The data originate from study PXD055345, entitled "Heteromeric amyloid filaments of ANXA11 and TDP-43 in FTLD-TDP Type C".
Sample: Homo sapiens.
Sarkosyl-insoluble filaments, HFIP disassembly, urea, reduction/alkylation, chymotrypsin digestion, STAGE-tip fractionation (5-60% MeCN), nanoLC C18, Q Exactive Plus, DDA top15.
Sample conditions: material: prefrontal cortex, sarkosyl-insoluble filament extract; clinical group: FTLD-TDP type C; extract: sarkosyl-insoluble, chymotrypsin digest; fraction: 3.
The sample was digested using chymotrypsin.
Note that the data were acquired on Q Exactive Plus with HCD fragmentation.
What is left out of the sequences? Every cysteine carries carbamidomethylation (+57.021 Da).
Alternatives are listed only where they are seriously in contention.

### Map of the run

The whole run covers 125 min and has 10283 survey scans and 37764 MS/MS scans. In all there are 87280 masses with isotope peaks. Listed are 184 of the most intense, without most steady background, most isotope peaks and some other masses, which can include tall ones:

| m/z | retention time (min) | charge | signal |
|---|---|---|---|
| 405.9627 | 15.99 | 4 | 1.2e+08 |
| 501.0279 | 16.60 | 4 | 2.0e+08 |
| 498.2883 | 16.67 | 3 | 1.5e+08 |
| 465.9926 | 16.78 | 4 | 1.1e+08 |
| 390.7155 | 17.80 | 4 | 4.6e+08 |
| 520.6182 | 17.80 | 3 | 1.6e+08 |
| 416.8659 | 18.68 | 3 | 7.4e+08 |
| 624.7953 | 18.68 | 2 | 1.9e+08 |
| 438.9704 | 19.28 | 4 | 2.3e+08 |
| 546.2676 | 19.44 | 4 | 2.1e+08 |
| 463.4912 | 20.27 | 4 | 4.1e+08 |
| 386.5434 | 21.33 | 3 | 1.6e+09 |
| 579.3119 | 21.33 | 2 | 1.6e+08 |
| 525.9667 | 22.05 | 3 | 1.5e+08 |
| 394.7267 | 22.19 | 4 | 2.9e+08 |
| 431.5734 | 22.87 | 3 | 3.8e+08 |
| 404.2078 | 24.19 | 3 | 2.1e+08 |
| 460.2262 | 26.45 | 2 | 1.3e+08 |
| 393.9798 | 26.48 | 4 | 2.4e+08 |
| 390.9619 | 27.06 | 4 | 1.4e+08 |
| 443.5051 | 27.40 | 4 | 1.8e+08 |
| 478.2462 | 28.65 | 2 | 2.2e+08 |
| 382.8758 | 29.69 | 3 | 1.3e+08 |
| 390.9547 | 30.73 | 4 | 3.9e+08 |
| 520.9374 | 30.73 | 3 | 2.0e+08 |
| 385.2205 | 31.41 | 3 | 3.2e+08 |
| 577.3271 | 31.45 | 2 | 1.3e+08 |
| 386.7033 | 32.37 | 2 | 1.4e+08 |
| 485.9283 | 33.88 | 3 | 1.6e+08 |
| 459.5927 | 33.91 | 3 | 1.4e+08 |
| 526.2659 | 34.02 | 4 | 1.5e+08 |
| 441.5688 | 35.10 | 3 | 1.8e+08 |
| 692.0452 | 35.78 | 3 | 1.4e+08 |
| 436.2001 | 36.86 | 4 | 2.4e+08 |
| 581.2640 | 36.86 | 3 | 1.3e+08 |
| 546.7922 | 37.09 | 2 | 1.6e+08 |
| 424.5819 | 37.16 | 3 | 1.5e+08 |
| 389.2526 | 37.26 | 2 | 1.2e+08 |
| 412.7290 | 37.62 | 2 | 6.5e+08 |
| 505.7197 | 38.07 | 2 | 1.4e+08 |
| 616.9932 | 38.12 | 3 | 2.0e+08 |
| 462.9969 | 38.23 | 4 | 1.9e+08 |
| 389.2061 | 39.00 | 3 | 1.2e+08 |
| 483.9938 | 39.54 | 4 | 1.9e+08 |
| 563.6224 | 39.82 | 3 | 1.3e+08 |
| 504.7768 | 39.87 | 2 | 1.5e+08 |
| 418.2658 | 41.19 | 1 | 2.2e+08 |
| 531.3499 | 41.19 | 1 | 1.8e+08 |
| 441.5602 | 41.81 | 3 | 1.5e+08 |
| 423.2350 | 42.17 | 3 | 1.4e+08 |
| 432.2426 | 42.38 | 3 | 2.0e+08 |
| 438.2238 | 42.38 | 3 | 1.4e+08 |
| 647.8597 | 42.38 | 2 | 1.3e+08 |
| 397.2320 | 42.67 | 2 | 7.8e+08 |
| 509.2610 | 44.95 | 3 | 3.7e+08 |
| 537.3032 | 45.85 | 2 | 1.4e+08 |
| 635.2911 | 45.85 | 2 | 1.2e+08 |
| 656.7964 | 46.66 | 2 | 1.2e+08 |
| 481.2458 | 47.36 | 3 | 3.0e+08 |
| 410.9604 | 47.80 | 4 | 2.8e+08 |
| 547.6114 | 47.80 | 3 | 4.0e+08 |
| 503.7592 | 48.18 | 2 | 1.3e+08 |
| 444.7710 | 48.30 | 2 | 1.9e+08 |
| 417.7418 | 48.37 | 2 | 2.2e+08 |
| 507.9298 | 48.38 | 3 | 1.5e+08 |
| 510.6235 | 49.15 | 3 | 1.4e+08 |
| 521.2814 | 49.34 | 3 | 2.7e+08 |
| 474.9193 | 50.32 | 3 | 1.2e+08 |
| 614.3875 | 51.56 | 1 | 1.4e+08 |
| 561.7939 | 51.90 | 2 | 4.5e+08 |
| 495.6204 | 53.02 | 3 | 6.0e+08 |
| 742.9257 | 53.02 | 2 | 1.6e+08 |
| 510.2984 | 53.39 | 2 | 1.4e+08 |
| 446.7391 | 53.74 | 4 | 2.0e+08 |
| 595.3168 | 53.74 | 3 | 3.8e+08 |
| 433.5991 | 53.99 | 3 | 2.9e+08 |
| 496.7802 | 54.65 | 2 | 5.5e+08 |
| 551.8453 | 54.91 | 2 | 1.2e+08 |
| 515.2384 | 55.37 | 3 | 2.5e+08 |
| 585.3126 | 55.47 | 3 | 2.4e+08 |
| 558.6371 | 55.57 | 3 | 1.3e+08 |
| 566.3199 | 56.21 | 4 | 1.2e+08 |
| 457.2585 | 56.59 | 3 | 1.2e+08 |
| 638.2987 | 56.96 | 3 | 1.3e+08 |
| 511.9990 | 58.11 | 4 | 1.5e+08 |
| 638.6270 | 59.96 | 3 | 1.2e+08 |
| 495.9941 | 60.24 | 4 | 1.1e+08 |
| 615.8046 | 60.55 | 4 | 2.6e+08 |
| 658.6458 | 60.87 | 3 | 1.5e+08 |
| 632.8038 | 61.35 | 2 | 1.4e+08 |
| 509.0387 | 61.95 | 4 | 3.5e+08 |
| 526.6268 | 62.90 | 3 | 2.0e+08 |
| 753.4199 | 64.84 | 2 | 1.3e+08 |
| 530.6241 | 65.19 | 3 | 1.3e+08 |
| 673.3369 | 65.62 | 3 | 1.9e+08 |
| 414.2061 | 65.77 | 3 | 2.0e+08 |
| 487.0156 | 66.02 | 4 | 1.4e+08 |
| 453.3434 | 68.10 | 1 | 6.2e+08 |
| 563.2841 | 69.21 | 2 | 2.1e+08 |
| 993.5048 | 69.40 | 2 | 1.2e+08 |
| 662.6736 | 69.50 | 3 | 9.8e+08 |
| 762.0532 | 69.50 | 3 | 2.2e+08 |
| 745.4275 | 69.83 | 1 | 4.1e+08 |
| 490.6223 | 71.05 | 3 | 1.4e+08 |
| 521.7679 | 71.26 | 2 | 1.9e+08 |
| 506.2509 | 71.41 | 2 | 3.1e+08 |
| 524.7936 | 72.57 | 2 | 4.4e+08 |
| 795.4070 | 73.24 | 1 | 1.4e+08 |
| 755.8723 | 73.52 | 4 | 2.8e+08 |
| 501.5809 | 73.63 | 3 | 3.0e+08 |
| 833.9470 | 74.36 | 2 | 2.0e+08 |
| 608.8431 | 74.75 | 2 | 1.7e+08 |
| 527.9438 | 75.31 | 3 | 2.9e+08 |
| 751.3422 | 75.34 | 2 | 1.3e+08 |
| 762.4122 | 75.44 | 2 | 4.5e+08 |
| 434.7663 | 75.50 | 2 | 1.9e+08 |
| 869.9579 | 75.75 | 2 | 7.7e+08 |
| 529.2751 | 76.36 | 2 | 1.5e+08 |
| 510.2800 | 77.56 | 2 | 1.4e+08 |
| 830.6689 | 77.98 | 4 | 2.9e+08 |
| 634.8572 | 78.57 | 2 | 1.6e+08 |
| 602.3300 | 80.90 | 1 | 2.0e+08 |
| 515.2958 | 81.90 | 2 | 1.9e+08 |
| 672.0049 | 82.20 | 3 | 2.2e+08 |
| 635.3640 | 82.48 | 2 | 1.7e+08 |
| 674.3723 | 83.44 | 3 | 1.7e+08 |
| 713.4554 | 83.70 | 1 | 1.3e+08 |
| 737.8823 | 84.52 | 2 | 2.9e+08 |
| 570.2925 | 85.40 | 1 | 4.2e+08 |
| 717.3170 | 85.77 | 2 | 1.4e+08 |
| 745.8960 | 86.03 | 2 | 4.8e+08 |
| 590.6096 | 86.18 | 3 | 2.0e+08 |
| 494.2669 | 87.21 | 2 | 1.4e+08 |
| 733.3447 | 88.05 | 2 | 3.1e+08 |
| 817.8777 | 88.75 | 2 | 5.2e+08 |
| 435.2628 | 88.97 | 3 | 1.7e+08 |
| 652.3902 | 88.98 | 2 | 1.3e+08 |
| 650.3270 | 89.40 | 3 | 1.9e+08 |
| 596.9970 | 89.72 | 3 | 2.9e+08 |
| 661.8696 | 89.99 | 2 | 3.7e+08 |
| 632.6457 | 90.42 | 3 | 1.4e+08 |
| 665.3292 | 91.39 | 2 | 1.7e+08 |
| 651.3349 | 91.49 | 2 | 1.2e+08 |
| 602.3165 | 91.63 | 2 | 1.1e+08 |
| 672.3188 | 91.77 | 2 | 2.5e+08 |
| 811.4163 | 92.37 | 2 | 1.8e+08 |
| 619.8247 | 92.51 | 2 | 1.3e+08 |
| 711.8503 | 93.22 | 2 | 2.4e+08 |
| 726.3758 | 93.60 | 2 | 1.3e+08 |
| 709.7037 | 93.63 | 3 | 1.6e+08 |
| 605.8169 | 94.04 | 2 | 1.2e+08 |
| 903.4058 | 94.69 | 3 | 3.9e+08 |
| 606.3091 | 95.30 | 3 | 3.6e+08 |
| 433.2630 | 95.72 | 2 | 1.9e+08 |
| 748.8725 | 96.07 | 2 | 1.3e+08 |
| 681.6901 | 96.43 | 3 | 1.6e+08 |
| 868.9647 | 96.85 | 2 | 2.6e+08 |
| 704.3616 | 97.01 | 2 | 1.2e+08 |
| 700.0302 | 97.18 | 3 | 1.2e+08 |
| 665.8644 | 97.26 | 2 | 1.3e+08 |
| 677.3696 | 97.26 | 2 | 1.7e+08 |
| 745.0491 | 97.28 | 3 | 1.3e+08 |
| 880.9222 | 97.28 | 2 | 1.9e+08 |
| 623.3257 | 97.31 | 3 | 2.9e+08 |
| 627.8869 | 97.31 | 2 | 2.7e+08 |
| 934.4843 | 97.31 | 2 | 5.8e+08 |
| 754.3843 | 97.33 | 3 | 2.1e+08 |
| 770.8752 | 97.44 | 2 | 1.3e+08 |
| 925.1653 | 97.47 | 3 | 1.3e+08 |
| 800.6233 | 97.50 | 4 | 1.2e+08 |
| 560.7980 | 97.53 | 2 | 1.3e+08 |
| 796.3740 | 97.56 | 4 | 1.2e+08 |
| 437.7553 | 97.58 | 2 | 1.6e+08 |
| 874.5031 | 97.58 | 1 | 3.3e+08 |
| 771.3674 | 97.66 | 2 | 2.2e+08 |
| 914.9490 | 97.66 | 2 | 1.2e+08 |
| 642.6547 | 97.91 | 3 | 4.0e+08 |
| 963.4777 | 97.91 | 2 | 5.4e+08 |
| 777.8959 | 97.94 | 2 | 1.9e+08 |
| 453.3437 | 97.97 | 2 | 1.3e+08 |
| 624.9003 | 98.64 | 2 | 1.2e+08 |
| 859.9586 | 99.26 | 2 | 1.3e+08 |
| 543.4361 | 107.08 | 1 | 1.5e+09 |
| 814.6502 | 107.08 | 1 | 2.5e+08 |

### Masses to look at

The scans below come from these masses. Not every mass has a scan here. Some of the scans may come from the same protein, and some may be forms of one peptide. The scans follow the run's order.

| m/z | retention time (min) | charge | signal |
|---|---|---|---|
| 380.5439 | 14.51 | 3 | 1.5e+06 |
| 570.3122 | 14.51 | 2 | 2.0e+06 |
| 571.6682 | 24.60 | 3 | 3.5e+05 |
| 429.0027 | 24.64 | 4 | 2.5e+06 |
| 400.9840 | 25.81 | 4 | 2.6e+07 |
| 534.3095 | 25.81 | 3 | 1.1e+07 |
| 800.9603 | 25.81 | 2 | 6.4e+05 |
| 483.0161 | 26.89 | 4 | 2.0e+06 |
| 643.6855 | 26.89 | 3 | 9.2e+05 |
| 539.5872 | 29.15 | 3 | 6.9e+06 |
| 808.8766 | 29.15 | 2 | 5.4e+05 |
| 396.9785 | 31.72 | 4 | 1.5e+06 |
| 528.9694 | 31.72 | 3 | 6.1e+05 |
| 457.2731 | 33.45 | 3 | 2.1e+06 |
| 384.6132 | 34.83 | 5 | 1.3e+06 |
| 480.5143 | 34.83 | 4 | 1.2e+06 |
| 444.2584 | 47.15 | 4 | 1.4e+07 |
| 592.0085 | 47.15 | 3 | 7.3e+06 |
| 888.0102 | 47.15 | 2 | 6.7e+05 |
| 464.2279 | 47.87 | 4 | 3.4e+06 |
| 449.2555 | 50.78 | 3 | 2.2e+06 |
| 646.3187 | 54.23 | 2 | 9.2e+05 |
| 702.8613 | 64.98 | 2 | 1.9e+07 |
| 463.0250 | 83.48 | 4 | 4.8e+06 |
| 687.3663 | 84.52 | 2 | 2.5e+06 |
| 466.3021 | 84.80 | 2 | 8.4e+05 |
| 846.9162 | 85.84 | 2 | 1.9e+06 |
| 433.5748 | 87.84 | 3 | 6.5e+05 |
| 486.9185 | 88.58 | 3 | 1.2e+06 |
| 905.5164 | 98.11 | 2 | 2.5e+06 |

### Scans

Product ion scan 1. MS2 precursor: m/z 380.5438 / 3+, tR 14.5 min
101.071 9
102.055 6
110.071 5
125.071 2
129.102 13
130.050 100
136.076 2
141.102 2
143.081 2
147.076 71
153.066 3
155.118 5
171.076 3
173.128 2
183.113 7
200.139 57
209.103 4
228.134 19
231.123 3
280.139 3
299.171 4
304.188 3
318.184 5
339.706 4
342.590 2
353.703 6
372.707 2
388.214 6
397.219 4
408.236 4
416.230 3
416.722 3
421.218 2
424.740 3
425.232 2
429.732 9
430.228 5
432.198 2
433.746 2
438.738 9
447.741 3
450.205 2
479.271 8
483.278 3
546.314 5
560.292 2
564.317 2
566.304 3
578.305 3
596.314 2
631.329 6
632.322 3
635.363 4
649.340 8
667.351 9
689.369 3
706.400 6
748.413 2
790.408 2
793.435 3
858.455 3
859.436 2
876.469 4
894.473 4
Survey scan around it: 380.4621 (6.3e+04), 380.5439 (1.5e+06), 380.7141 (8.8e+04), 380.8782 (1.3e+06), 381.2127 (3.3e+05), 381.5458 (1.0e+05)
Likeliest peptide: NLAKHAASTVQ
ID confidence: very high
Alternatives: nothing close
From: Nucleolar protein 58 (NOP58, Q9Y2X3)
Marked peaks: 101.071 = imm(Q) | 110.071 = imm(H) | 130.050 = y1-NH3 | 143.081 = int(AA) | 147.076 = y1 | 200.139 = a2 | 209.103 = int(HA) | 228.134 = b2 | 280.139 = int(HAA) | 299.171 = b3 | 318.184 = b6++ | 353.703 = b7++ | 388.214 = b8-H2O++ | 397.219 = b8++ | 408.236 = int(AKHA) | 438.738 = b9-H2O++ | 447.741 = b9++ | 546.314 = b5-H2O | 564.317 = b5 | 635.363 = b6 | 689.369 = b7-NH3 | 706.400 = b7 | 793.435 = b8 | 876.469 = b9-H2O | 894.473 = b9

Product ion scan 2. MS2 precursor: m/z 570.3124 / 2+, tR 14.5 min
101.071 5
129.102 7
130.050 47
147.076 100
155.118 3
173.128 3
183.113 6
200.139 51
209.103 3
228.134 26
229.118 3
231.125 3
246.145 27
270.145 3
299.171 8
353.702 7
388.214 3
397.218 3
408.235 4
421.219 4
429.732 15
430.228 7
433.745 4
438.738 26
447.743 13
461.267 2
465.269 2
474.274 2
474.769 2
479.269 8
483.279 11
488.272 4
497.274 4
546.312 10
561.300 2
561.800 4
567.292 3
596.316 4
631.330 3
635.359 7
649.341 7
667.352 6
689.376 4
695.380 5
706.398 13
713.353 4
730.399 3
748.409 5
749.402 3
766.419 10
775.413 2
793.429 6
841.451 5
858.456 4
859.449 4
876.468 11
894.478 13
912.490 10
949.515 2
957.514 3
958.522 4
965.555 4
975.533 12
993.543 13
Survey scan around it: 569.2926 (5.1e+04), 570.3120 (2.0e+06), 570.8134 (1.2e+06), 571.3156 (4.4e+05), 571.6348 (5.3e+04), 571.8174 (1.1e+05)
Same neutral mass as scan 1, in a different charge state and at about the same time. Recurring here: that scan's b6, b7, b7++, b8, b8++, b9, b9++ and y1.
Likeliest peptide: NLAKHAASTVQ
ID confidence: very high
Alternatives: nothing close
From: Nucleolar protein 58 (NOP58, Q9Y2X3)
Marked peaks: 101.071 = imm(Q) | 130.050 = y1-NH3 | 147.076 = y1 | 200.139 = a2 | 209.103 = int(HA) | 228.134 = b2 | 229.118 = y2-NH3 | 246.145 = y2 | 299.171 = b3 | 353.702 = b7++ | 388.214 = b8-H2O++ | 397.218 = b8++ | 408.235 = int(AKHA) | 438.738 = b9-H2O++ | 447.743 = b9++ | 488.272 = b10-H2O++ | 497.274 = b10++ | 546.312 = b5-H2O | 561.800 = parent-NH3++ | 635.359 = b6 | 689.376 = b7-NH3 | 706.398 = b7 | 713.353 = y7 | 775.413 = b8-H2O | 793.429 = b8 | 841.451 = y8 | 876.468 = b9-H2O | 894.478 = b9 | 912.490 = y9 | 965.555 = a10 | 975.533 = b10-H2O | 993.543 = b10

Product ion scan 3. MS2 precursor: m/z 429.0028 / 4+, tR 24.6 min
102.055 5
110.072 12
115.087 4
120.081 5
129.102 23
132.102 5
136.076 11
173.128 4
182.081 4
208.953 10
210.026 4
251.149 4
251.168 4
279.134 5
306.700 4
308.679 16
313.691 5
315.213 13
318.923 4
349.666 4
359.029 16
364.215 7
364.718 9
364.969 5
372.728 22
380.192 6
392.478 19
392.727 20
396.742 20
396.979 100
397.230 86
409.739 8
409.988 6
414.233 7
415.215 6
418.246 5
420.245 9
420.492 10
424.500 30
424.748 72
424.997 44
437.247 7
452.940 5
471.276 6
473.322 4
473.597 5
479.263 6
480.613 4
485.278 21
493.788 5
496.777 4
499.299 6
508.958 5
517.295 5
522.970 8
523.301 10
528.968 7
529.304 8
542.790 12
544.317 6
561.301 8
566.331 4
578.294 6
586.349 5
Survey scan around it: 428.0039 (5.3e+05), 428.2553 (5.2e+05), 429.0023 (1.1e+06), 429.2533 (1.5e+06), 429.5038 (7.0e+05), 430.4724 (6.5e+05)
Likeliest peptide: EARLRTLEDRGIRK
ID confidence: very high
Alternatives: nothing close
From: Nucleolar protein 58 (NOP58, Q9Y2X3)
Marked peaks: 102.055 = a1 | 129.102 = y1-H2O | 306.700 = y5-NH3++ | 313.691 = b5++ | 315.213 = y5++ | 364.215 = b6++ | 372.728 = y6++ | 396.742 = y13++++ | 414.233 = b10+++ | 424.500 = parent-H2O++++ | 424.748 = parent-NH3++++ | 424.997 = parent-NH3++++ isotope | 437.247 = y7++ | 452.940 = y11+++ | 473.322 = y4 | 485.278 = b8++ | 493.788 = y8++ | 522.970 = b13+++ | 523.301 = b13+++ isotope | 542.790 = b9++ | 544.317 = y9++

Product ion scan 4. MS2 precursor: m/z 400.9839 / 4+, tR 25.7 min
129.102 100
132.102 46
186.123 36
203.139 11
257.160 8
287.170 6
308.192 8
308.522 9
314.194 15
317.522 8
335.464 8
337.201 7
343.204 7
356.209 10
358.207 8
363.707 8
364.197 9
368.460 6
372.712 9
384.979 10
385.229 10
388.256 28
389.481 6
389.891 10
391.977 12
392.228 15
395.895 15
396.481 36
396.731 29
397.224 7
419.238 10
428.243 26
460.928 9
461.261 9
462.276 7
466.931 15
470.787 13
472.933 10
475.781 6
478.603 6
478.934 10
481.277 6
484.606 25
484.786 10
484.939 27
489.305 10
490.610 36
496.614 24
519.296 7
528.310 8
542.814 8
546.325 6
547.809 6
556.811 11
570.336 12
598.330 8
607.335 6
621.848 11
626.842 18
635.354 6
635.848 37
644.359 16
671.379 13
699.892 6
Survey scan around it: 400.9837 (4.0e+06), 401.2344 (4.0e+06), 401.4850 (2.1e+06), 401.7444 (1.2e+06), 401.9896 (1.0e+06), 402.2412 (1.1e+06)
Likeliest peptide: EDRGIRKISGTGKAL
ID confidence: very high
Alternatives: nothing close
From: Nucleolar protein 58 (NOP58, Q9Y2X3)
Marked peaks: 132.102 = y1 | 186.123 = int(GK) | 203.139 = y2 | 257.160 = int(GKA) | 287.170 = int(TGK) | 358.207 = int(TGKA) | 364.197 = b6++ | 388.256 = y4 | 396.481 = parent-H2O++++ | 396.731 = parent-NH3++++ | 419.238 = b7-H2O++ | 428.243 = b7++ | 466.931 = b13+++ | 475.781 = b8-H2O++ | 484.786 = b8++ | 489.305 = y5 | 490.610 = b14+++ | 519.296 = b9-H2O++ | 546.325 = y6 | 547.809 = b10-H2O++ | 556.811 = b10++ | 598.330 = b11-H2O++ | 607.335 = b11++ | 626.842 = b12-H2O++ | 635.848 = b12++ | 699.892 = b13++

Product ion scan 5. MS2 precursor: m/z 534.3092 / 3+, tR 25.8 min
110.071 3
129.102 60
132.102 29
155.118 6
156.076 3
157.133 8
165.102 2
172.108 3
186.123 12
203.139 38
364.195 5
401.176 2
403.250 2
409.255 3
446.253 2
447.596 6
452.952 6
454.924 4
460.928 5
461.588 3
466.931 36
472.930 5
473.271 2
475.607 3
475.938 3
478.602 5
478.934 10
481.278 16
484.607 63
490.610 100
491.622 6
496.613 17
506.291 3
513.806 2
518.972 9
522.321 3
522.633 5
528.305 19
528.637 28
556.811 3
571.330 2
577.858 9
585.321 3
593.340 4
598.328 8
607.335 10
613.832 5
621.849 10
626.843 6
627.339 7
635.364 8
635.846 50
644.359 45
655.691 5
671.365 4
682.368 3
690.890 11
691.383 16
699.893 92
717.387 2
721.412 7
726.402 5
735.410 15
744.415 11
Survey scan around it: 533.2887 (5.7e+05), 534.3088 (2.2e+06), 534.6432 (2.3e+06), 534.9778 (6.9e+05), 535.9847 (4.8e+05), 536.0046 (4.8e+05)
Same neutral mass as scan 4, at another charge and at about the same time. The peaks in common include that scan's b6++, b10++, b11++, b12++, b13++, y1 and y2.
Likeliest peptide: EDRGIRKISGTGKAL
ID confidence: very high
Alternatives: nothing close
From: Nucleolar protein 58 (NOP58, Q9Y2X3)
Marked peaks: 132.102 = y1 | 203.139 = y2 | 364.195 = b6++ | 401.176 = b3 | 452.952 = y13+++ | 528.305 = b9++ | 528.637 = parent-NH3+++ | 556.811 = b10++ | 598.328 = b11-H2O++ | 607.335 = b11++ | 626.843 = b12-H2O++ | 627.339 = b12-H2O++ isotope | 635.846 = b12++ | 690.890 = b13-H2O++ | 691.383 = b13-NH3++ | 699.893 = b13++ | 726.402 = b14-H2O++ | 735.410 = b14++

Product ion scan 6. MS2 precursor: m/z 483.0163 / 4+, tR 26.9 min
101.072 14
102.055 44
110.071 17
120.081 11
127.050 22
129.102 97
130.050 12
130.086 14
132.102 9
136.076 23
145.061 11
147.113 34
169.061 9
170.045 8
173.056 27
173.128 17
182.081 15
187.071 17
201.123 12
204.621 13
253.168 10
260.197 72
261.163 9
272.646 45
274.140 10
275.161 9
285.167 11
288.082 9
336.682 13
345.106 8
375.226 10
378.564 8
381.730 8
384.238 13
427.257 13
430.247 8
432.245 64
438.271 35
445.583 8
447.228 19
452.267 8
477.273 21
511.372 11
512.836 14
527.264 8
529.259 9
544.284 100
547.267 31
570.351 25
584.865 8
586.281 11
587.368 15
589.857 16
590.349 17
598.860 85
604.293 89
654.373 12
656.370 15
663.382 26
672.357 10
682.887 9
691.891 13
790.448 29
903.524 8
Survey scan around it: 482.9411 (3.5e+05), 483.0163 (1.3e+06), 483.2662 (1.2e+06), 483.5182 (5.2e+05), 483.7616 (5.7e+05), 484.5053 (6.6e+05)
Likeliest peptide: LRIKKSIQGDGEGDGDLK
ID confidence: very high
Alternatives: nothing close
From: Beta-soluble NSF attachment protein (NAPB, Q9H115)
Marked peaks: 101.072 = imm(Q) | 102.055 = imm(E) | 129.102 = y1-H2O | 130.086 = y1-NH3 | 145.061 = int(GD-CO) | 147.113 = y1 | 169.061 = int(GE-H2O) | 173.056 = int(GD) | 173.128 = int(SI-CO) | 187.071 = int(GE) | 201.123 = int(SI) | 253.168 = b2-NH3 | 260.197 = y2 | 274.140 = y5++ | 288.082 = int(DGD) | 345.106 = int(GDGD) | 375.226 = y3 | 432.245 = y4 | 511.372 = b4 | 512.836 = b9++ | 529.259 = y5-H2O | 547.267 = y5 | 570.351 = b10++ | 586.281 = y6-H2O | 589.857 = b11-H2O++ | 590.349 = b11-NH3++ | 598.860 = b11++ | 604.293 = y6 | 654.373 = b12-H2O++ | 663.382 = b12++ | 682.887 = b13-H2O++ | 691.891 = b13++

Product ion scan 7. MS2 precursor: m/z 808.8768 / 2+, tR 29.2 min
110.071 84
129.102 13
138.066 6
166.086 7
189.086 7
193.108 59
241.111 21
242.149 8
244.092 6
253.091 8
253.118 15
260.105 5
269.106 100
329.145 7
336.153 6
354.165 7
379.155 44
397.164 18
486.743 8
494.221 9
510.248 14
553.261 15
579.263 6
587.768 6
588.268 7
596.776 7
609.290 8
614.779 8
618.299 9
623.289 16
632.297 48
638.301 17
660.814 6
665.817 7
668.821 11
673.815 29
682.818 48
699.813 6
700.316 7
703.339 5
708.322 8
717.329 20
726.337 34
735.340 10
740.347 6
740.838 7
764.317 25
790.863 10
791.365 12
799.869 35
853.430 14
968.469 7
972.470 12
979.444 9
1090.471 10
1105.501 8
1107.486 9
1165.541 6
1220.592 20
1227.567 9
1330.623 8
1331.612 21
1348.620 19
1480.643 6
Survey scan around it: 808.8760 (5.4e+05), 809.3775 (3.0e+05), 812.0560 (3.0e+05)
Likeliest peptide: HMQLQSKHDSATSF
ID confidence: very high
Alternatives: nothing close
From: Beta-soluble NSF attachment protein (NAPB, Q9H115)
Marked peaks: 110.071 = imm(H) | 166.086 = y1 | 189.086 = int(TS) | 241.111 = a2 | 242.149 = int(QL) | 253.091 = int(HD) | 253.118 = y2 | 260.105 = int(MQ) | 269.106 = b2 | 336.153 = y3-H2O | 354.165 = y3 | 379.155 = b3-H2O | 397.164 = b3 | 486.743 = b8-H2O++ | 494.221 = y5-H2O | 510.248 = b4 | 553.261 = b9++ | 587.768 = b10-H2O++ | 588.268 = b10-NH3++ | 596.776 = b10++ | 623.289 = b11-H2O++ | 632.297 = b11++ | 638.301 = b5 | 665.817 = y12-H2O++ | 673.815 = b12-H2O++ | 682.818 = b12++ | 717.329 = b13-H2O++ | 726.337 = b13++ | 740.347 = y13++ | 764.317 = y7 | 799.869 = parent-H2O++ | 853.430 = b7 | 972.470 = b8-H2O | 979.444 = y9 | 1090.471 = y10-NH3 | 1105.501 = b9 | 1220.592 = y11 | 1330.623 = y12-H2O | 1331.612 = y12-NH3

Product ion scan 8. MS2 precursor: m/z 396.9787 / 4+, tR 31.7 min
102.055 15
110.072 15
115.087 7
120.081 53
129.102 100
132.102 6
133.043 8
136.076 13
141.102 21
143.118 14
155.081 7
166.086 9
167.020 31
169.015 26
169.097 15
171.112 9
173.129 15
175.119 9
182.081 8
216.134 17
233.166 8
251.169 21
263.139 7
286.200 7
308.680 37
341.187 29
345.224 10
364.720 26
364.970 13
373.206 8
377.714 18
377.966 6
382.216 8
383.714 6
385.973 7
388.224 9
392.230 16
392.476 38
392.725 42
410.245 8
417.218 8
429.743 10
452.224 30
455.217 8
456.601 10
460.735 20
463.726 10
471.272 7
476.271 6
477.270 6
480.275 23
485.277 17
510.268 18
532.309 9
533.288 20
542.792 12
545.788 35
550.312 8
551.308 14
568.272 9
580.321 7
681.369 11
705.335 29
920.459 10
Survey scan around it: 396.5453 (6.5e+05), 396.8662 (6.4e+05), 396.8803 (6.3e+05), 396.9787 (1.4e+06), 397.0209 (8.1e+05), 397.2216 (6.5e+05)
Against scan 3, the neutral mass is about 128.10 Da lighter. The peaks in common include scan 3's b8++ and b9++. Moved by the same mass, divided by the ion's charge: that scan's y4 to 345.224 (y3 here), y5++ to 251.169 (y4++ here), y6++ to 308.680 (y5++ here), y7++ to 373.206 (y6++ here), y8++ to 429.743 (y7++ here).
Likeliest peptide: EARLRTLEDRGIR
ID confidence: very high
Alternatives: nothing close
From: Nucleolar protein 58 (NOP58, Q9Y2X3)
Marked peaks: 102.055 = a1 | 175.119 = y1 | 251.169 = y4++ | 308.680 = y5++ | 345.224 = y3 | 364.720 = y12++++ | 364.970 = y12++++ isotope | 373.206 = y6++ | 392.476 = parent-H2O++++ | 392.725 = parent-NH3++++ | 410.245 = y10+++ | 429.743 = y7++ | 476.271 = b8-H2O++ | 480.275 = y8++ | 485.277 = b8++ | 542.792 = b9++

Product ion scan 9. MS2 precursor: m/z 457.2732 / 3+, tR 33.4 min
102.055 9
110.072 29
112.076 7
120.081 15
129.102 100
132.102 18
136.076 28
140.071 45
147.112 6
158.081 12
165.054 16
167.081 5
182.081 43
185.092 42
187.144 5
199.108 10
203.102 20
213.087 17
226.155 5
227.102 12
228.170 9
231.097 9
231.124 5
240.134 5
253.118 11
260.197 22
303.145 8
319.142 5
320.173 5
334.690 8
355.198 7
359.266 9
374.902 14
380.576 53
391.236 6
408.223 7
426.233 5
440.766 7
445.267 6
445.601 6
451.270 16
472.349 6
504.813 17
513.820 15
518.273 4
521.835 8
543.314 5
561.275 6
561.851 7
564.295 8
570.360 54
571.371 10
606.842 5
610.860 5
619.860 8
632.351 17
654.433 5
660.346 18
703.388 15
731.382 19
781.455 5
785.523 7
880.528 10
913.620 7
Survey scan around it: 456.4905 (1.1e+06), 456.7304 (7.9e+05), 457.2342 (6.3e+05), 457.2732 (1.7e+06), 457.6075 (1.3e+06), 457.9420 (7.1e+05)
Likeliest peptide: ETPEKANKIVKL
ID confidence: very high
Alternatives: nothing close
From: Nucleolar protein 58 (NOP58, Q9Y2X3)
Marked peaks: 102.055 = a1 | 132.102 = y1 | 203.102 = a2 | 213.087 = b2-H2O | 231.097 = b2 | 260.197 = y2 | 355.198 = int(PEK) | 359.266 = y3 | 380.576 = y10+++ | 426.233 = int(PEKA) | 451.270 = parent-H2O+++ | 472.349 = y4 | 521.835 = y9++ | 561.851 = y10-NH3++ | 570.360 = y10++ | 619.860 = b11++ | 785.523 = y7 | 913.620 = y8

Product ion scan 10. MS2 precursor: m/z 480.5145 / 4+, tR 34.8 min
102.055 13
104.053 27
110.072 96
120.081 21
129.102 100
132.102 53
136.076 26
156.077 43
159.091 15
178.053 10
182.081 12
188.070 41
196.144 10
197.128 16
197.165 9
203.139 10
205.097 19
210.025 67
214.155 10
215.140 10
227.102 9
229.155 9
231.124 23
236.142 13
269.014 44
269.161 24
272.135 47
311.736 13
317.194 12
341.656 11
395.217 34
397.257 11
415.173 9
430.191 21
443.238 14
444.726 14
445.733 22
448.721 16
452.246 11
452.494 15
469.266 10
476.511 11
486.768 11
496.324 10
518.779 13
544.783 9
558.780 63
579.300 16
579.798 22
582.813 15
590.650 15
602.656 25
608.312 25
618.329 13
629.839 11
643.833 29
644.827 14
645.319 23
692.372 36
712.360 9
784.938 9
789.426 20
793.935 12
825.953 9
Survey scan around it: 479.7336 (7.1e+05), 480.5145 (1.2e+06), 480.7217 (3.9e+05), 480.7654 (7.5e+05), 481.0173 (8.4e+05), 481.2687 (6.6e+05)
Likeliest peptide: DRRDHPLPEVAHVKHL
ID confidence: very high
Alternatives: nothing close
From: Cytochrome c oxidase subunit 4 isoform 1, mitochondrial (COX4I1, P13073)
Marked peaks: 102.055 = imm(E) | 110.072 = imm(H) | 132.102 = y1 | 269.161 = y2 | 272.135 = b2 | 317.194 = y5++ | 397.257 = y3 | 445.733 = b7++ | 496.324 = y4 | 558.780 = b9++ | 608.312 = b10++ | 643.833 = b11++ | 712.360 = b12++

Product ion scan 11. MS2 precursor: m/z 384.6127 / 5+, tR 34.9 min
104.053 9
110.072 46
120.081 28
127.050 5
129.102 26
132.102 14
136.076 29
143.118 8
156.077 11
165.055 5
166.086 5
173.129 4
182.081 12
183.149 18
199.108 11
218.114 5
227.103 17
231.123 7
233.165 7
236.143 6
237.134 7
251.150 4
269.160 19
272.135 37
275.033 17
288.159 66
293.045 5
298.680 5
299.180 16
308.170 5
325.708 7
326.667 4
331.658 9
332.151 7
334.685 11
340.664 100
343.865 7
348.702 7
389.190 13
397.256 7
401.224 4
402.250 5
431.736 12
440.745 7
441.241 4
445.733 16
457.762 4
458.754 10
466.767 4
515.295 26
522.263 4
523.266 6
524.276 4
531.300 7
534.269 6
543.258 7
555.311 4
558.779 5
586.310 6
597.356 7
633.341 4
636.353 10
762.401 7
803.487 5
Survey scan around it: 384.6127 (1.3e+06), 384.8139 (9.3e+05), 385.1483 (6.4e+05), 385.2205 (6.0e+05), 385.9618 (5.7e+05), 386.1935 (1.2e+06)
Same neutral mass as scan 10, at another charge and at about the same time. Recurring here: that scan's b2, b7++, b9++, y1, y2 and y3.
Likeliest peptide: DRRDHPLPEVAHVKHL
ID confidence: very high
Alternatives: nothing close
From: Cytochrome c oxidase subunit 4 isoform 1, mitochondrial (COX4I1, P13073)
Marked peaks: 110.072 = imm(H) | 132.102 = y1 | 199.108 = int(PE-CO) | 227.103 = int(PE) | 237.134 = int(HV) | 251.150 = y2-H2O | 269.160 = y2 | 272.135 = b2 | 308.170 = int(VAH) | 331.658 = b5-H2O++ | 332.151 = b5-NH3++ | 340.664 = b5++ | 343.865 = y9+++ | 389.190 = b6++ | 397.256 = y3 | 402.250 = y7++ | 445.733 = b7++ | 457.762 = y8-H2O++ | 466.767 = y8++ | 515.295 = y9++ | 534.269 = int(PEVAH) | 543.258 = b4 | 558.779 = b9++ | 803.487 = y7

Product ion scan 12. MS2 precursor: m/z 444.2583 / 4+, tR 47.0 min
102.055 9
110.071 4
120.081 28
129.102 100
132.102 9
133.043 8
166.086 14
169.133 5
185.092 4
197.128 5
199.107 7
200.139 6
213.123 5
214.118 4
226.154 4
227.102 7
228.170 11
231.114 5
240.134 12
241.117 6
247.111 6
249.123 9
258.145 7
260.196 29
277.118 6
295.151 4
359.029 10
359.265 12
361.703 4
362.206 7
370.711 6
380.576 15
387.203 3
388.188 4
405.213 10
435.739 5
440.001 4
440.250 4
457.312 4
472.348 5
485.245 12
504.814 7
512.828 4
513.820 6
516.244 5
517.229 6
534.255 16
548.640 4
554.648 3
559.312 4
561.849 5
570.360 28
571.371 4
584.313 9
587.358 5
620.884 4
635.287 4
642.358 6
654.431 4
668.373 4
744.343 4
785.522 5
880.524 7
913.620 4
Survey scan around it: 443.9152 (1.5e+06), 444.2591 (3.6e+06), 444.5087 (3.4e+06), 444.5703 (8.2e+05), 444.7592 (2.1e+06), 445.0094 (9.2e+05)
Against scan 9, this peptide measures about 404.21 Da heavier. Shared peaks include scan 9's y1, y2, y3, y4, y7, y8, y10++ and y10+++.
Likeliest peptide: KEFETPEKANKIVKL
ID confidence: very high
Alternatives: nothing close
From: Nucleolar protein 58 (NOP58, Q9Y2X3)
Marked peaks: 102.055 = imm(E) | 120.081 = imm(F) | 132.102 = y1 | 240.134 = b2-H2O | 241.117 = b2-NH3 | 258.145 = b2 | 260.196 = y2 | 359.265 = y3 | 380.576 = y10+++ | 387.203 = b3-H2O | 388.188 = b3-NH3 | 405.213 = b3 | 440.001 = parent-NH3++++ | 440.250 = parent-NH3++++ isotope | 457.312 = y8++ | 472.348 = y4 | 512.828 = y9-H2O++ | 516.244 = b4-H2O | 517.229 = b4-NH3 | 534.255 = b4 | 561.849 = y10-NH3++ | 570.360 = y10++ | 620.884 = y11++ | 668.373 = int(PEKANK) | 785.522 = y7 | 913.620 = y8

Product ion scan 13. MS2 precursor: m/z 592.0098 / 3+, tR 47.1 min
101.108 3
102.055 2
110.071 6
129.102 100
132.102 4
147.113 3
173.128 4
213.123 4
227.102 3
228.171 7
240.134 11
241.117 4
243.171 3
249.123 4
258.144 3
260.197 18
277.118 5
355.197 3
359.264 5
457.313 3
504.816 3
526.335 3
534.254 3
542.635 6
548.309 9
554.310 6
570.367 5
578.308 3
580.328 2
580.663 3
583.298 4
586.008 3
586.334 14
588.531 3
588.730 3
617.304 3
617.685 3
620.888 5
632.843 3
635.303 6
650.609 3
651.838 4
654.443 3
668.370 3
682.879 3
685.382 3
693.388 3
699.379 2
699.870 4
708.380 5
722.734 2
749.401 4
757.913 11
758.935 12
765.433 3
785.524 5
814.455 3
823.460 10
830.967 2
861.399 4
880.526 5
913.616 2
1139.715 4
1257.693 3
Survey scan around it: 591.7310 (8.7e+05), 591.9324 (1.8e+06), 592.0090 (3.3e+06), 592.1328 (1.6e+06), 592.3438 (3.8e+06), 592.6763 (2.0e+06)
The same neutral mass as scan 12, in a different charge state and at about the same time. The peaks in common include scan 12's b4, y1, y2, y3, y7, y8, y8++ and y11++.
Likeliest peptide: KEFETPEKANKIVKL
ID confidence: very high
Alternatives: nothing close
From: Nucleolar protein 58 (NOP58, Q9Y2X3)
Marked peaks: 101.108 = a1 | 102.055 = imm(E) | 132.102 = y1 | 227.102 = int(PE) | 228.171 = int(VK) | 240.134 = b2-H2O | 241.117 = b2-NH3 | 243.171 = y2-NH3 | 249.123 = int(EF-CO) | 258.144 = b2 | 260.197 = y2 | 277.118 = int(EF) | 355.197 = int(PEK) | 359.264 = y3 | 457.313 = y8++ | 534.254 = b4 | 586.008 = parent-H2O+++ | 586.334 = parent-NH3+++ | 620.888 = y11++ | 635.303 = b5 | 651.838 = b11++ | 668.370 = int(PEKANK) | 699.379 = b12-H2O++ | 699.870 = b12-NH3++ | 708.380 = b12++ | 749.401 = b13-NH3++ | 757.913 = b13++ | 758.935 = y13++ | 785.524 = y7 | 814.455 = y14-H2O++ | 823.460 = y14++ | 861.399 = b7 | 913.616 = y8 | 1139.715 = y10

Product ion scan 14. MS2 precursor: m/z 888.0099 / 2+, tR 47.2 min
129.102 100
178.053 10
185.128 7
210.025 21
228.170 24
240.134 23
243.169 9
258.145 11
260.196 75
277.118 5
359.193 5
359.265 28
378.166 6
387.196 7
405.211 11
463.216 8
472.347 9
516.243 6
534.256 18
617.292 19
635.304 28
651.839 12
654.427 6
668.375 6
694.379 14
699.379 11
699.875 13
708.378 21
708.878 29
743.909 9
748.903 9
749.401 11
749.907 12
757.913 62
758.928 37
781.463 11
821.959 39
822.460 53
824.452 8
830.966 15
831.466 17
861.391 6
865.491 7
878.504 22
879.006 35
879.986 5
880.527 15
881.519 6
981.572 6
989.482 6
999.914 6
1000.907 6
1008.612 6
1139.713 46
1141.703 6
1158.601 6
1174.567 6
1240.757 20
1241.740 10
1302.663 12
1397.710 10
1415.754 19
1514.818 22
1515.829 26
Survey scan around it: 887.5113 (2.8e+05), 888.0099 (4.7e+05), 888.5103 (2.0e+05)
Likeliest peptide: KEFETPEKANKIVKL with an M+1 precursor
ID confidence: very high
Alternatives: nothing close
From: Nucleolar protein 58 (NOP58, Q9Y2X3)
Marked peaks: 228.170 = int(VK) | 240.134 = b2-H2O | 243.169 = y2-NH3 | 258.145 = b2 | 260.196 = y2 | 277.118 = int(EF) | 359.265 = y3 | 378.166 = int(FET) | 387.196 = b3-H2O | 405.211 = b3 | 472.347 = y4 | 516.243 = b4-H2O | 534.256 = b4 | 617.292 = b5-H2O | 635.304 = b5 | 651.839 = b11++ | 668.375 = int(PEKANK) | 699.379 = b12-H2O++ | 699.875 = b12-NH3++ | 708.378 = b12++ | 708.878 = b12++ isotope | 748.903 = b13-H2O++ | 749.401 = b13-NH3++ | 749.907 = b13-NH3++ isotope | 757.913 = b13++ | 758.928 = y13++ | 821.959 = b14++ | 822.460 = b14++ isotope | 861.391 = b7 | 878.504 = parent-H2O++ | 879.006 = parent-NH3++ | 989.482 = b8 | 1139.713 = y10 | 1174.567 = b10 | 1240.757 = y11 | 1302.663 = b11 | 1415.754 = b12 | 1514.818 = b13 | 1515.829 = b13 isotope

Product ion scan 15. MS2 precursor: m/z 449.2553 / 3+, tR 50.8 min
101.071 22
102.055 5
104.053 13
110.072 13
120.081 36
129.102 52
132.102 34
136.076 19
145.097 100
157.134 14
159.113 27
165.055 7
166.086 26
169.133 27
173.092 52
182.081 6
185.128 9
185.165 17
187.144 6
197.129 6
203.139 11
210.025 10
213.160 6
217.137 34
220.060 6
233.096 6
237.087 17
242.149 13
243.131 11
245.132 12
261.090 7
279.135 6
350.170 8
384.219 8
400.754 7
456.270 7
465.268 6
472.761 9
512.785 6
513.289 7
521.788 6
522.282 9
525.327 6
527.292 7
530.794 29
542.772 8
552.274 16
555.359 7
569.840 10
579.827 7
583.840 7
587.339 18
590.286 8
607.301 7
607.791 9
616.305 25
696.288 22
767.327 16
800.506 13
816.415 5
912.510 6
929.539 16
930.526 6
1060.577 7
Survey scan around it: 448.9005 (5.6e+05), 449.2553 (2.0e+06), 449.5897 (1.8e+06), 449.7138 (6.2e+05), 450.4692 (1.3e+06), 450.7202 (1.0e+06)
Likeliest peptide: TALMEGKINKQL
ID confidence: high
Alternatives: nothing close
From: Nucleolar protein 58 (NOP58, Q9Y2X3)
Marked peaks: 101.071 = imm(Q) | 102.055 = imm(E) | 104.053 = imm(M) | 132.102 = y1 | 145.097 = a2 | 173.092 = b2 | 242.149 = y2-H2O | 243.131 = y2-NH3 | 400.754 = y7++ | 456.270 = y8-H2O++ | 465.268 = y8++ | 521.788 = y9-H2O++ | 522.282 = y9-NH3++ | 530.794 = y9++ | 587.339 = y10++ | 800.506 = y7 | 912.510 = y8-NH3 | 929.539 = y8 | 1060.577 = y9

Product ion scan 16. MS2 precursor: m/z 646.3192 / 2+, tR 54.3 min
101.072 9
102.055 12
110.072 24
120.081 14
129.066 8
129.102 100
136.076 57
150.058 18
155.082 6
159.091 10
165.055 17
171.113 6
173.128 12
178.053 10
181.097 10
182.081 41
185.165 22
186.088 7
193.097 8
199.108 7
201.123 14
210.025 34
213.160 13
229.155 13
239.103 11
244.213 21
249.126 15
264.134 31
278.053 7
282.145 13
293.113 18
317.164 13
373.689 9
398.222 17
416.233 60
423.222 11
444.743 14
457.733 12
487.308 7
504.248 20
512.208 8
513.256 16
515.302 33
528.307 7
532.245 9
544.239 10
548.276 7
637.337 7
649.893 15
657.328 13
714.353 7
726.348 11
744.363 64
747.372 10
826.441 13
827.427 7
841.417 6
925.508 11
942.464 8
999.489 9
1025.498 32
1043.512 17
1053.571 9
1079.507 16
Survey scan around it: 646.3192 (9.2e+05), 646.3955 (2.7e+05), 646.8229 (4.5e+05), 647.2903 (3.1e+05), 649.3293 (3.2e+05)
Likeliest peptide: GTRNDLSPTTVM
ID confidence: very high
Alternatives: nothing close
From: Flavin reductase (NADPH) (BLVRB, P30043)
Marked peaks: 150.058 = y1 | 249.126 = y2 | 513.256 = b10-H2O++ | 548.276 = y5 | 657.328 = b6 | 726.348 = b7-H2O | 744.363 = b7 | 841.417 = b8 | 942.464 = b9 | 1025.498 = b10-H2O | 1043.512 = b10

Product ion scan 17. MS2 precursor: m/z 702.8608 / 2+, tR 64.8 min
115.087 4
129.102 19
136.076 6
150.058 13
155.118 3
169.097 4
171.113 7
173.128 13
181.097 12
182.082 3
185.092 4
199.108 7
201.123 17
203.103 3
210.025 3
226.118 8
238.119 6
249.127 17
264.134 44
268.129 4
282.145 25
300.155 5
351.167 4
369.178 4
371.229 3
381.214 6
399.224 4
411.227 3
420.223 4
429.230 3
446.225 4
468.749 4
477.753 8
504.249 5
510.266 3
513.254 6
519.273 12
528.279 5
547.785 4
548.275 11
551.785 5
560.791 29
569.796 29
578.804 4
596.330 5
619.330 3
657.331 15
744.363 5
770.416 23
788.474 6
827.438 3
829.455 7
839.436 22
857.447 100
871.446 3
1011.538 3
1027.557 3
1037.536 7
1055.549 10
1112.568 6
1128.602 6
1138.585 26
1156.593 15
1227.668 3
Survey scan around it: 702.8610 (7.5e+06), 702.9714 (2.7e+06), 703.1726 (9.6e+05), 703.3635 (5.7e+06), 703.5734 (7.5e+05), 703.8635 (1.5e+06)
Against scan 16, the neutral mass is about 113.08 Da heavier. Shared peaks include scan 16's y1, y2 and y5. Moved by the same mass: scan 16's b6 to 770.416 (b7 here), b7 to 857.447 (b8 here), b9 to 1055.549 (b10 here), b10 to 1156.593 (b11 here).
Likeliest peptide: LGTRNDLSPTTVM
ID confidence: very high
Alternatives: nothing close
From: Flavin reductase (NADPH) (BLVRB, P30043)
Marked peaks: 150.058 = y1 | 171.113 = b2 | 173.128 = int(LS-CO) | 181.097 = int(PT-H2O) | 185.092 = int(SP) | 199.108 = int(PT) | 201.123 = int(LS) | 203.103 = int(TT) | 249.127 = y2 | 282.145 = int(PTT-H2O) | 300.155 = int(PTT) | 399.224 = int(LSPT) | 420.223 = b8-H2O++ | 429.230 = b8++ | 468.749 = b9-H2O++ | 477.753 = b9++ | 519.273 = b10-H2O++ | 528.279 = b10++ | 548.275 = y5 | 569.796 = b11-H2O++ | 578.804 = b11++ | 619.330 = b12-H2O++ | 657.331 = b6 | 770.416 = b7 | 829.455 = a8 | 839.436 = b8-H2O | 857.447 = b8 | 1027.557 = a10 | 1037.536 = b10-H2O | 1055.549 = b10 | 1128.602 = a11 | 1138.585 = b11-H2O | 1156.593 = b11

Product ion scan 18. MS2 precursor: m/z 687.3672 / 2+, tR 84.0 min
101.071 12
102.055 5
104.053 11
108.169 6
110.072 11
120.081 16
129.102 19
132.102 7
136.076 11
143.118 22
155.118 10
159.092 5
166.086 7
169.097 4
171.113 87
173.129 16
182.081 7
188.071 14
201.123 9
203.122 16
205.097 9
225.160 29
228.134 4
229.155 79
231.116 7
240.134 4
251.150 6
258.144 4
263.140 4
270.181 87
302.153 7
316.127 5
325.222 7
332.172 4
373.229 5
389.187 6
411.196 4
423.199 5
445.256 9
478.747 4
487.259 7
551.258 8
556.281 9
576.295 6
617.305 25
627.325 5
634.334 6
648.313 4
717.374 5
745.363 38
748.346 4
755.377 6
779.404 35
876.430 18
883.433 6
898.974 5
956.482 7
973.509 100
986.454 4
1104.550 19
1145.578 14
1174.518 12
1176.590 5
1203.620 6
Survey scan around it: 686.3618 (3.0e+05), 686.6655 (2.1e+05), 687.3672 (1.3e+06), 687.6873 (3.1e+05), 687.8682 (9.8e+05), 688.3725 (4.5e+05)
Likeliest peptide: VAVMPPHIGDQPL
ID confidence: very high
Alternatives: nothing close
From: Flavin reductase (NADPH) (BLVRB, P30043)
Marked peaks: 101.071 = imm(Q) | 104.053 = imm(M) | 110.072 = imm(H) | 132.102 = y1 | 143.118 = a2 | 171.113 = b2 | 203.122 = int(VM-CO) | 229.155 = y2 | 231.116 = int(VM) | 251.150 = int(HI) | 270.181 = b3 | 302.153 = int(AVM) | 332.172 = int(PPH) | 423.199 = int(HIGD) | 445.256 = int(PPHI) | 478.747 = y9-NH3++ | 487.259 = y9++ | 617.305 = int(PPHIGD) | 648.313 = int(PHIGDQ) | 779.404 = y7 | 956.482 = y9-NH3 | 973.509 = y9 | 1104.550 = y10 | 1145.578 = b11 | 1203.620 = y11

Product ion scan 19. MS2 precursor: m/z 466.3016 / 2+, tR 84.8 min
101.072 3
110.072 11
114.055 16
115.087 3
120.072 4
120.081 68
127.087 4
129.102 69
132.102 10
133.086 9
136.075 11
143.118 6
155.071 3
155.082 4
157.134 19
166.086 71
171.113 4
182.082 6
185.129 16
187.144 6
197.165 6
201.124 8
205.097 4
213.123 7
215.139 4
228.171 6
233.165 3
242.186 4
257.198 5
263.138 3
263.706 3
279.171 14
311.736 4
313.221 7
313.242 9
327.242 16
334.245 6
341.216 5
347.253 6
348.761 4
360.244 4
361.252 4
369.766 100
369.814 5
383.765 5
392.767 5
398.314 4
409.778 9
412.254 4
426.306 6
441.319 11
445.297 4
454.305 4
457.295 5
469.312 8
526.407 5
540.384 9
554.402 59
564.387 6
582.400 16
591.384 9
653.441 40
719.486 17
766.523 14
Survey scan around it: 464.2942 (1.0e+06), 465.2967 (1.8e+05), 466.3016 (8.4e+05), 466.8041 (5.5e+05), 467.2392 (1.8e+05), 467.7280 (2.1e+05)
Likeliest peptide: (+42.01)-AVKKIAIF
ID confidence: very high
Alternatives: nothing close
From: Flavin reductase (NADPH) (BLVRB, P30043)
Marked peaks: 114.055 = b1 | 120.081 = imm(F) | 166.086 = y1 | 185.129 = a2 | 213.123 = b2 | 228.171 = int(VK) | 242.186 = int(KI) | 257.198 = int(KK) | 279.171 = y2 | 313.221 = a3 | 341.216 = b3 | 360.244 = y6++ | 383.765 = b7++ | 409.778 = y7++ | 426.306 = int(KIAI) | 441.319 = a4 | 457.295 = parent-H2O++ | 469.312 = b4 | 554.402 = a5 | 564.387 = b5-H2O | 582.400 = b5 | 591.384 = y5 | 653.441 = b6 | 719.486 = y6 | 766.523 = b7

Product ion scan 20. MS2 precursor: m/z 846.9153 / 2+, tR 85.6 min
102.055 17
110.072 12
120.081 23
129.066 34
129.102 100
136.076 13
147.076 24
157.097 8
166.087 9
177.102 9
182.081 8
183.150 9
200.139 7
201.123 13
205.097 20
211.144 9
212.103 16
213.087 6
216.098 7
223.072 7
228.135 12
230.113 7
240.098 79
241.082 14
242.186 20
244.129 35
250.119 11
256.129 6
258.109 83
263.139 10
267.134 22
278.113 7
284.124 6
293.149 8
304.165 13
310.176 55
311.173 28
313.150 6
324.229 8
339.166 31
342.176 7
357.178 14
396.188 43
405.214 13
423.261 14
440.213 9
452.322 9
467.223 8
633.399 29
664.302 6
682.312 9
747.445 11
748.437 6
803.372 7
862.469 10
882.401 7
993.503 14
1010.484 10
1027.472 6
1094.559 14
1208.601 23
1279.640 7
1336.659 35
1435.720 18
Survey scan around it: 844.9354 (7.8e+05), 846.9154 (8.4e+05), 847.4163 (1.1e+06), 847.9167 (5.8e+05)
Likeliest peptide: EQVGANTMDNPLLKY
ID confidence: very high
Alternatives: nothing close
From: Beta-soluble NSF attachment protein (NAPB, Q9H115)
Marked peaks: 102.055 = a1 | 129.066 = int(GA) | 129.102 = int(VG-CO) | 136.076 = imm(Y) | 157.097 = int(VG) | 182.081 = y1 | 183.150 = int(PL-CO) | 200.139 = int(QV-CO) | 211.144 = int(PL) | 212.103 = int(NP) | 216.098 = int(NT) | 228.135 = int(QV) | 230.113 = a2 | 240.098 = b2-H2O | 241.082 = b2-NH3 | 242.186 = int(LK) | 258.109 = b2 | 293.149 = y2-NH3 | 310.176 = y2 | 324.229 = int(PLL) | 339.166 = b3-H2O | 342.176 = int(VGAN) | 357.178 = b3 | 396.188 = b4-H2O | 423.261 = y3 | 440.213 = int(DNPL) | 452.322 = int(PLLK) | 467.223 = b5-H2O | 633.399 = y5 | 682.312 = b7-H2O | 747.445 = y6 | 862.469 = y7 | 993.503 = y8 | 1094.559 = y9 | 1208.601 = y10 | 1279.640 = y11 | 1336.659 = y12 | 1435.720 = y13

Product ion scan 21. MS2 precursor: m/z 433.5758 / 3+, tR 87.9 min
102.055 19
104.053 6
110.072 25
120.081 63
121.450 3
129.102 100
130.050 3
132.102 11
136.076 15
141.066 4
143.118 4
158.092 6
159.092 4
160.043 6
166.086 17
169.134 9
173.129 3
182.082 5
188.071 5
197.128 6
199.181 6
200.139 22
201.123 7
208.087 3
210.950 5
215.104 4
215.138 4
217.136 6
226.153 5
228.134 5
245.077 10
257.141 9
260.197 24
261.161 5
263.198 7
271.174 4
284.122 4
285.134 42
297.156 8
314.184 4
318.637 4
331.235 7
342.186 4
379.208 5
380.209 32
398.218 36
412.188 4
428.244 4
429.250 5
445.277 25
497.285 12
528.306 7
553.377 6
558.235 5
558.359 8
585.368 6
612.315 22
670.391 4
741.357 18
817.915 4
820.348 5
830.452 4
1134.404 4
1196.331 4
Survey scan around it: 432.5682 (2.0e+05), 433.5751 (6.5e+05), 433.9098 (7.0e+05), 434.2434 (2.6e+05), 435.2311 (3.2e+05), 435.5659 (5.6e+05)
Likeliest peptide: HFIVDELNAKL
ID confidence: very high
Alternatives: nothing close
From: Beta-soluble NSF attachment protein (NAPB, Q9H115)
Marked peaks: 102.055 = imm(E) | 110.072 = imm(H) | 120.081 = imm(F) | 132.102 = y1 | 200.139 = int(AK) | 215.104 = int(VD) | 228.134 = int(LN) | 245.077 = int(DE) | 257.141 = a2 | 260.197 = y2 | 261.161 = int(FI) | 271.174 = y5-NH3++ | 285.134 = b2 | 314.184 = int(NAK) | 331.235 = y3 | 380.209 = b3-H2O | 398.218 = b3 | 445.277 = y4 | 497.285 = b4 | 558.359 = y5 | 612.315 = b5 | 741.357 = b6

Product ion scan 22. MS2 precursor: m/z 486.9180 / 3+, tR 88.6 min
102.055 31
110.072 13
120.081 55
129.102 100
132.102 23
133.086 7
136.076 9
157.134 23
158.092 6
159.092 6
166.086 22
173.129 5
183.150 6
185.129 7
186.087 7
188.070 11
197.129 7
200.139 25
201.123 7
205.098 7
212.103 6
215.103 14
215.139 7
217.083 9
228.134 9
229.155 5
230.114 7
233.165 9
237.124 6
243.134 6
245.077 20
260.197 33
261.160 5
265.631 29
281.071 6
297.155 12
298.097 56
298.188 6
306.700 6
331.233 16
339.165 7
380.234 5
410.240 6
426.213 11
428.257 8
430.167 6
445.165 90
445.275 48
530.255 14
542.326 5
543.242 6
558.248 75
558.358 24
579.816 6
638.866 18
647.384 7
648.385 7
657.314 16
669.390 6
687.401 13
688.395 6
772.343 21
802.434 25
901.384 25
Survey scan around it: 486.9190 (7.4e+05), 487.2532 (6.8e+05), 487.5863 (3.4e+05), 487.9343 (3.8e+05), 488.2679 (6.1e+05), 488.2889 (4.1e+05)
Compared with scan 21, this peptide measures about 160.03 Da heavier. Recurring here: scan 21's y1, y2, y3, y4 and y5. Shifted by that mass: that scan's b2 to 445.165 (b3 here), b3 to 558.248 (b4 here), b4 to 657.314 (b5 here), b5 to 772.343 (b6 here), b6 to 901.384 (b7 here).
Likeliest peptide: CHFIVDELNAKL
ID confidence: very high
Alternatives: nothing close
From: Beta-soluble NSF attachment protein (NAPB, Q9H115)
Marked peaks: 102.055 = imm(E) | 110.072 = imm(H) | 120.081 = imm(F) | 132.102 = y1 | 158.092 = int(NA-CO) | 186.087 = int(NA) | 200.139 = int(AK) | 215.103 = int(VD) | 215.139 = int(EL-CO) | 217.083 = int(DE-CO) | 228.134 = int(LN) | 233.165 = int(FI-CO) | 243.134 = int(EL) | 245.077 = int(DE) | 260.197 = y2 | 261.160 = int(FI) | 298.097 = b2 | 331.233 = y3 | 428.257 = y4-NH3 | 445.165 = b3 | 445.275 = y4 | 530.255 = a4 | 558.248 = b4 | 558.358 = y5 | 657.314 = b5 | 669.390 = y6-H2O | 687.401 = y6 | 772.343 = b6 | 802.434 = y7 | 901.384 = b7

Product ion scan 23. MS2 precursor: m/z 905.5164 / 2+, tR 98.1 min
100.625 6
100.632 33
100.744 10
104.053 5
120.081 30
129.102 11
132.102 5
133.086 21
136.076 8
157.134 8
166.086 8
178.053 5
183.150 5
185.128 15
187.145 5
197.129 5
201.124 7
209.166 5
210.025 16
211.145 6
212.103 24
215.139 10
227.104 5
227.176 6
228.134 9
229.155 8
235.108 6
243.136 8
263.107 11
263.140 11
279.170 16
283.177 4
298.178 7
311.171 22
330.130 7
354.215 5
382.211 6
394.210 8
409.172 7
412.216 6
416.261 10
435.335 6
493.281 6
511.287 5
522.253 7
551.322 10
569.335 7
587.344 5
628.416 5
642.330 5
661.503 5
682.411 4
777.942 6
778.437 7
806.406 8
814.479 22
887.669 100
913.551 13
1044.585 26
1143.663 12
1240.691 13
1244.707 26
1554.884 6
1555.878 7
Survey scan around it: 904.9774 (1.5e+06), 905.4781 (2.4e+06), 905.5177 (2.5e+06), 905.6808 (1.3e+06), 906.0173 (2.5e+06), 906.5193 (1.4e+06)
Likeliest peptide: AIAPNVTVMVGELVGARL
ID confidence: very high
Alternatives: nothing close
From: Nucleolar protein 58 (NOP58, Q9Y2X3)
Marked peaks: 104.053 = imm(M) | 132.102 = y1 | 157.134 = a2 | 185.128 = b2 | 228.134 = int(VGA) | 311.171 = int(PNV) | 382.211 = int(APNV) | 416.261 = y4 | 511.287 = int(PNVTV) | 628.416 = y6 | 642.330 = int(PNVTVM) | 777.942 = y15++ | 778.437 = y15++ isotope | 814.479 = y8 | 913.551 = y9 | 1044.585 = y10 | 1143.663 = y11 | 1244.707 = y12 | 1554.884 = y15 | 1555.878 = y15 isotope

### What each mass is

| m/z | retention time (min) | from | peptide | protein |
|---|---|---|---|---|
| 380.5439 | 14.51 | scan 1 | NLAKHAASTVQ | NOP58 |
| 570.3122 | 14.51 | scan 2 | NLAKHAASTVQ | NOP58 |
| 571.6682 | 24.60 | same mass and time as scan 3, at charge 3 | EARLRTLEDRGIRK | NOP58 |
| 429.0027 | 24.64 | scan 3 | EARLRTLEDRGIRK | NOP58 |
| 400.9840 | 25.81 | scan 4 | EDRGIRKISGTGKAL | NOP58 |
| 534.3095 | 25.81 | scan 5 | EDRGIRKISGTGKAL | NOP58 |
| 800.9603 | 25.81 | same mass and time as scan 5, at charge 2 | EDRGIRKISGTGKAL | NOP58 |
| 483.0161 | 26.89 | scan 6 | LRIKKSIQGDGEGDGDLK | NAPB |
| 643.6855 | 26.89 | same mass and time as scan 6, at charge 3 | LRIKKSIQGDGEGDGDLK | NAPB |
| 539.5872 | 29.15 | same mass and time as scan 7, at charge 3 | HMQLQSKHDSATSF | NAPB |
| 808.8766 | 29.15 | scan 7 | HMQLQSKHDSATSF | NAPB |
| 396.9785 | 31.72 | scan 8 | EARLRTLEDRGIR | NOP58 |
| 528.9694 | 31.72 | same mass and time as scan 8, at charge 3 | EARLRTLEDRGIR | NOP58 |
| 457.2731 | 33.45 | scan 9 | ETPEKANKIVKL | NOP58 |
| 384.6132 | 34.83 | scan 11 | DRRDHPLPEVAHVKHL | COX4I1 |
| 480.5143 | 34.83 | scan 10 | DRRDHPLPEVAHVKHL | COX4I1 |
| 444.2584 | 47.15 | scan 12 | KEFETPEKANKIVKL | NOP58 |
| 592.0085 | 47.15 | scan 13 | KEFETPEKANKIVKL | NOP58 |
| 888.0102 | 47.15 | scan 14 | KEFETPEKANKIVKL with an M+1 precursor | NOP58 |
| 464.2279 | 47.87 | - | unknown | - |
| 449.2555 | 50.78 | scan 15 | TALMEGKINKQL | NOP58 |
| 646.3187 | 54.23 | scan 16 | GTRNDLSPTTVM | BLVRB |
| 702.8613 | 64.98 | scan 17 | LGTRNDLSPTTVM | BLVRB |
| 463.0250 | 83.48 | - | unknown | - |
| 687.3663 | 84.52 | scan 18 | VAVMPPHIGDQPL | BLVRB |
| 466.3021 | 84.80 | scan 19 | (+42.01)-AVKKIAIF | BLVRB |
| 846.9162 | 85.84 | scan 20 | EQVGANTMDNPLLKY | NAPB |
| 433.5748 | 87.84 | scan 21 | HFIVDELNAKL | NAPB |
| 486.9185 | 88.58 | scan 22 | CHFIVDELNAKL | NAPB |
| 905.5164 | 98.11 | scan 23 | AIAPNVTVMVGELVGARL | NOP58 |

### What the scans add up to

- Scans 1, 2, 3, 4, 5, 8, 9, 12, 13, 14, 15 and 23: 8 peptides of Nucleolar protein 58 (NOP58, Q9Y2X3). These scans cover residues 30-44, 61-72, 281-298, 307-317 and 392-413 of its 529 residues.
- Scans 6, 7, 20, 21 and 22: 5 peptides of Beta-soluble NSF attachment protein (NAPB, Q9H115). These scans cover residues 72-85, 186-200, 212-223 and 281-298 of its 298 residues.
- Scans 16, 17, 18 and 19: 4 peptides of Flavin reductase (NADPH) (BLVRB, P30043). These scans cover residues 2-9, 75-87 and 147-159 of its 206 residues.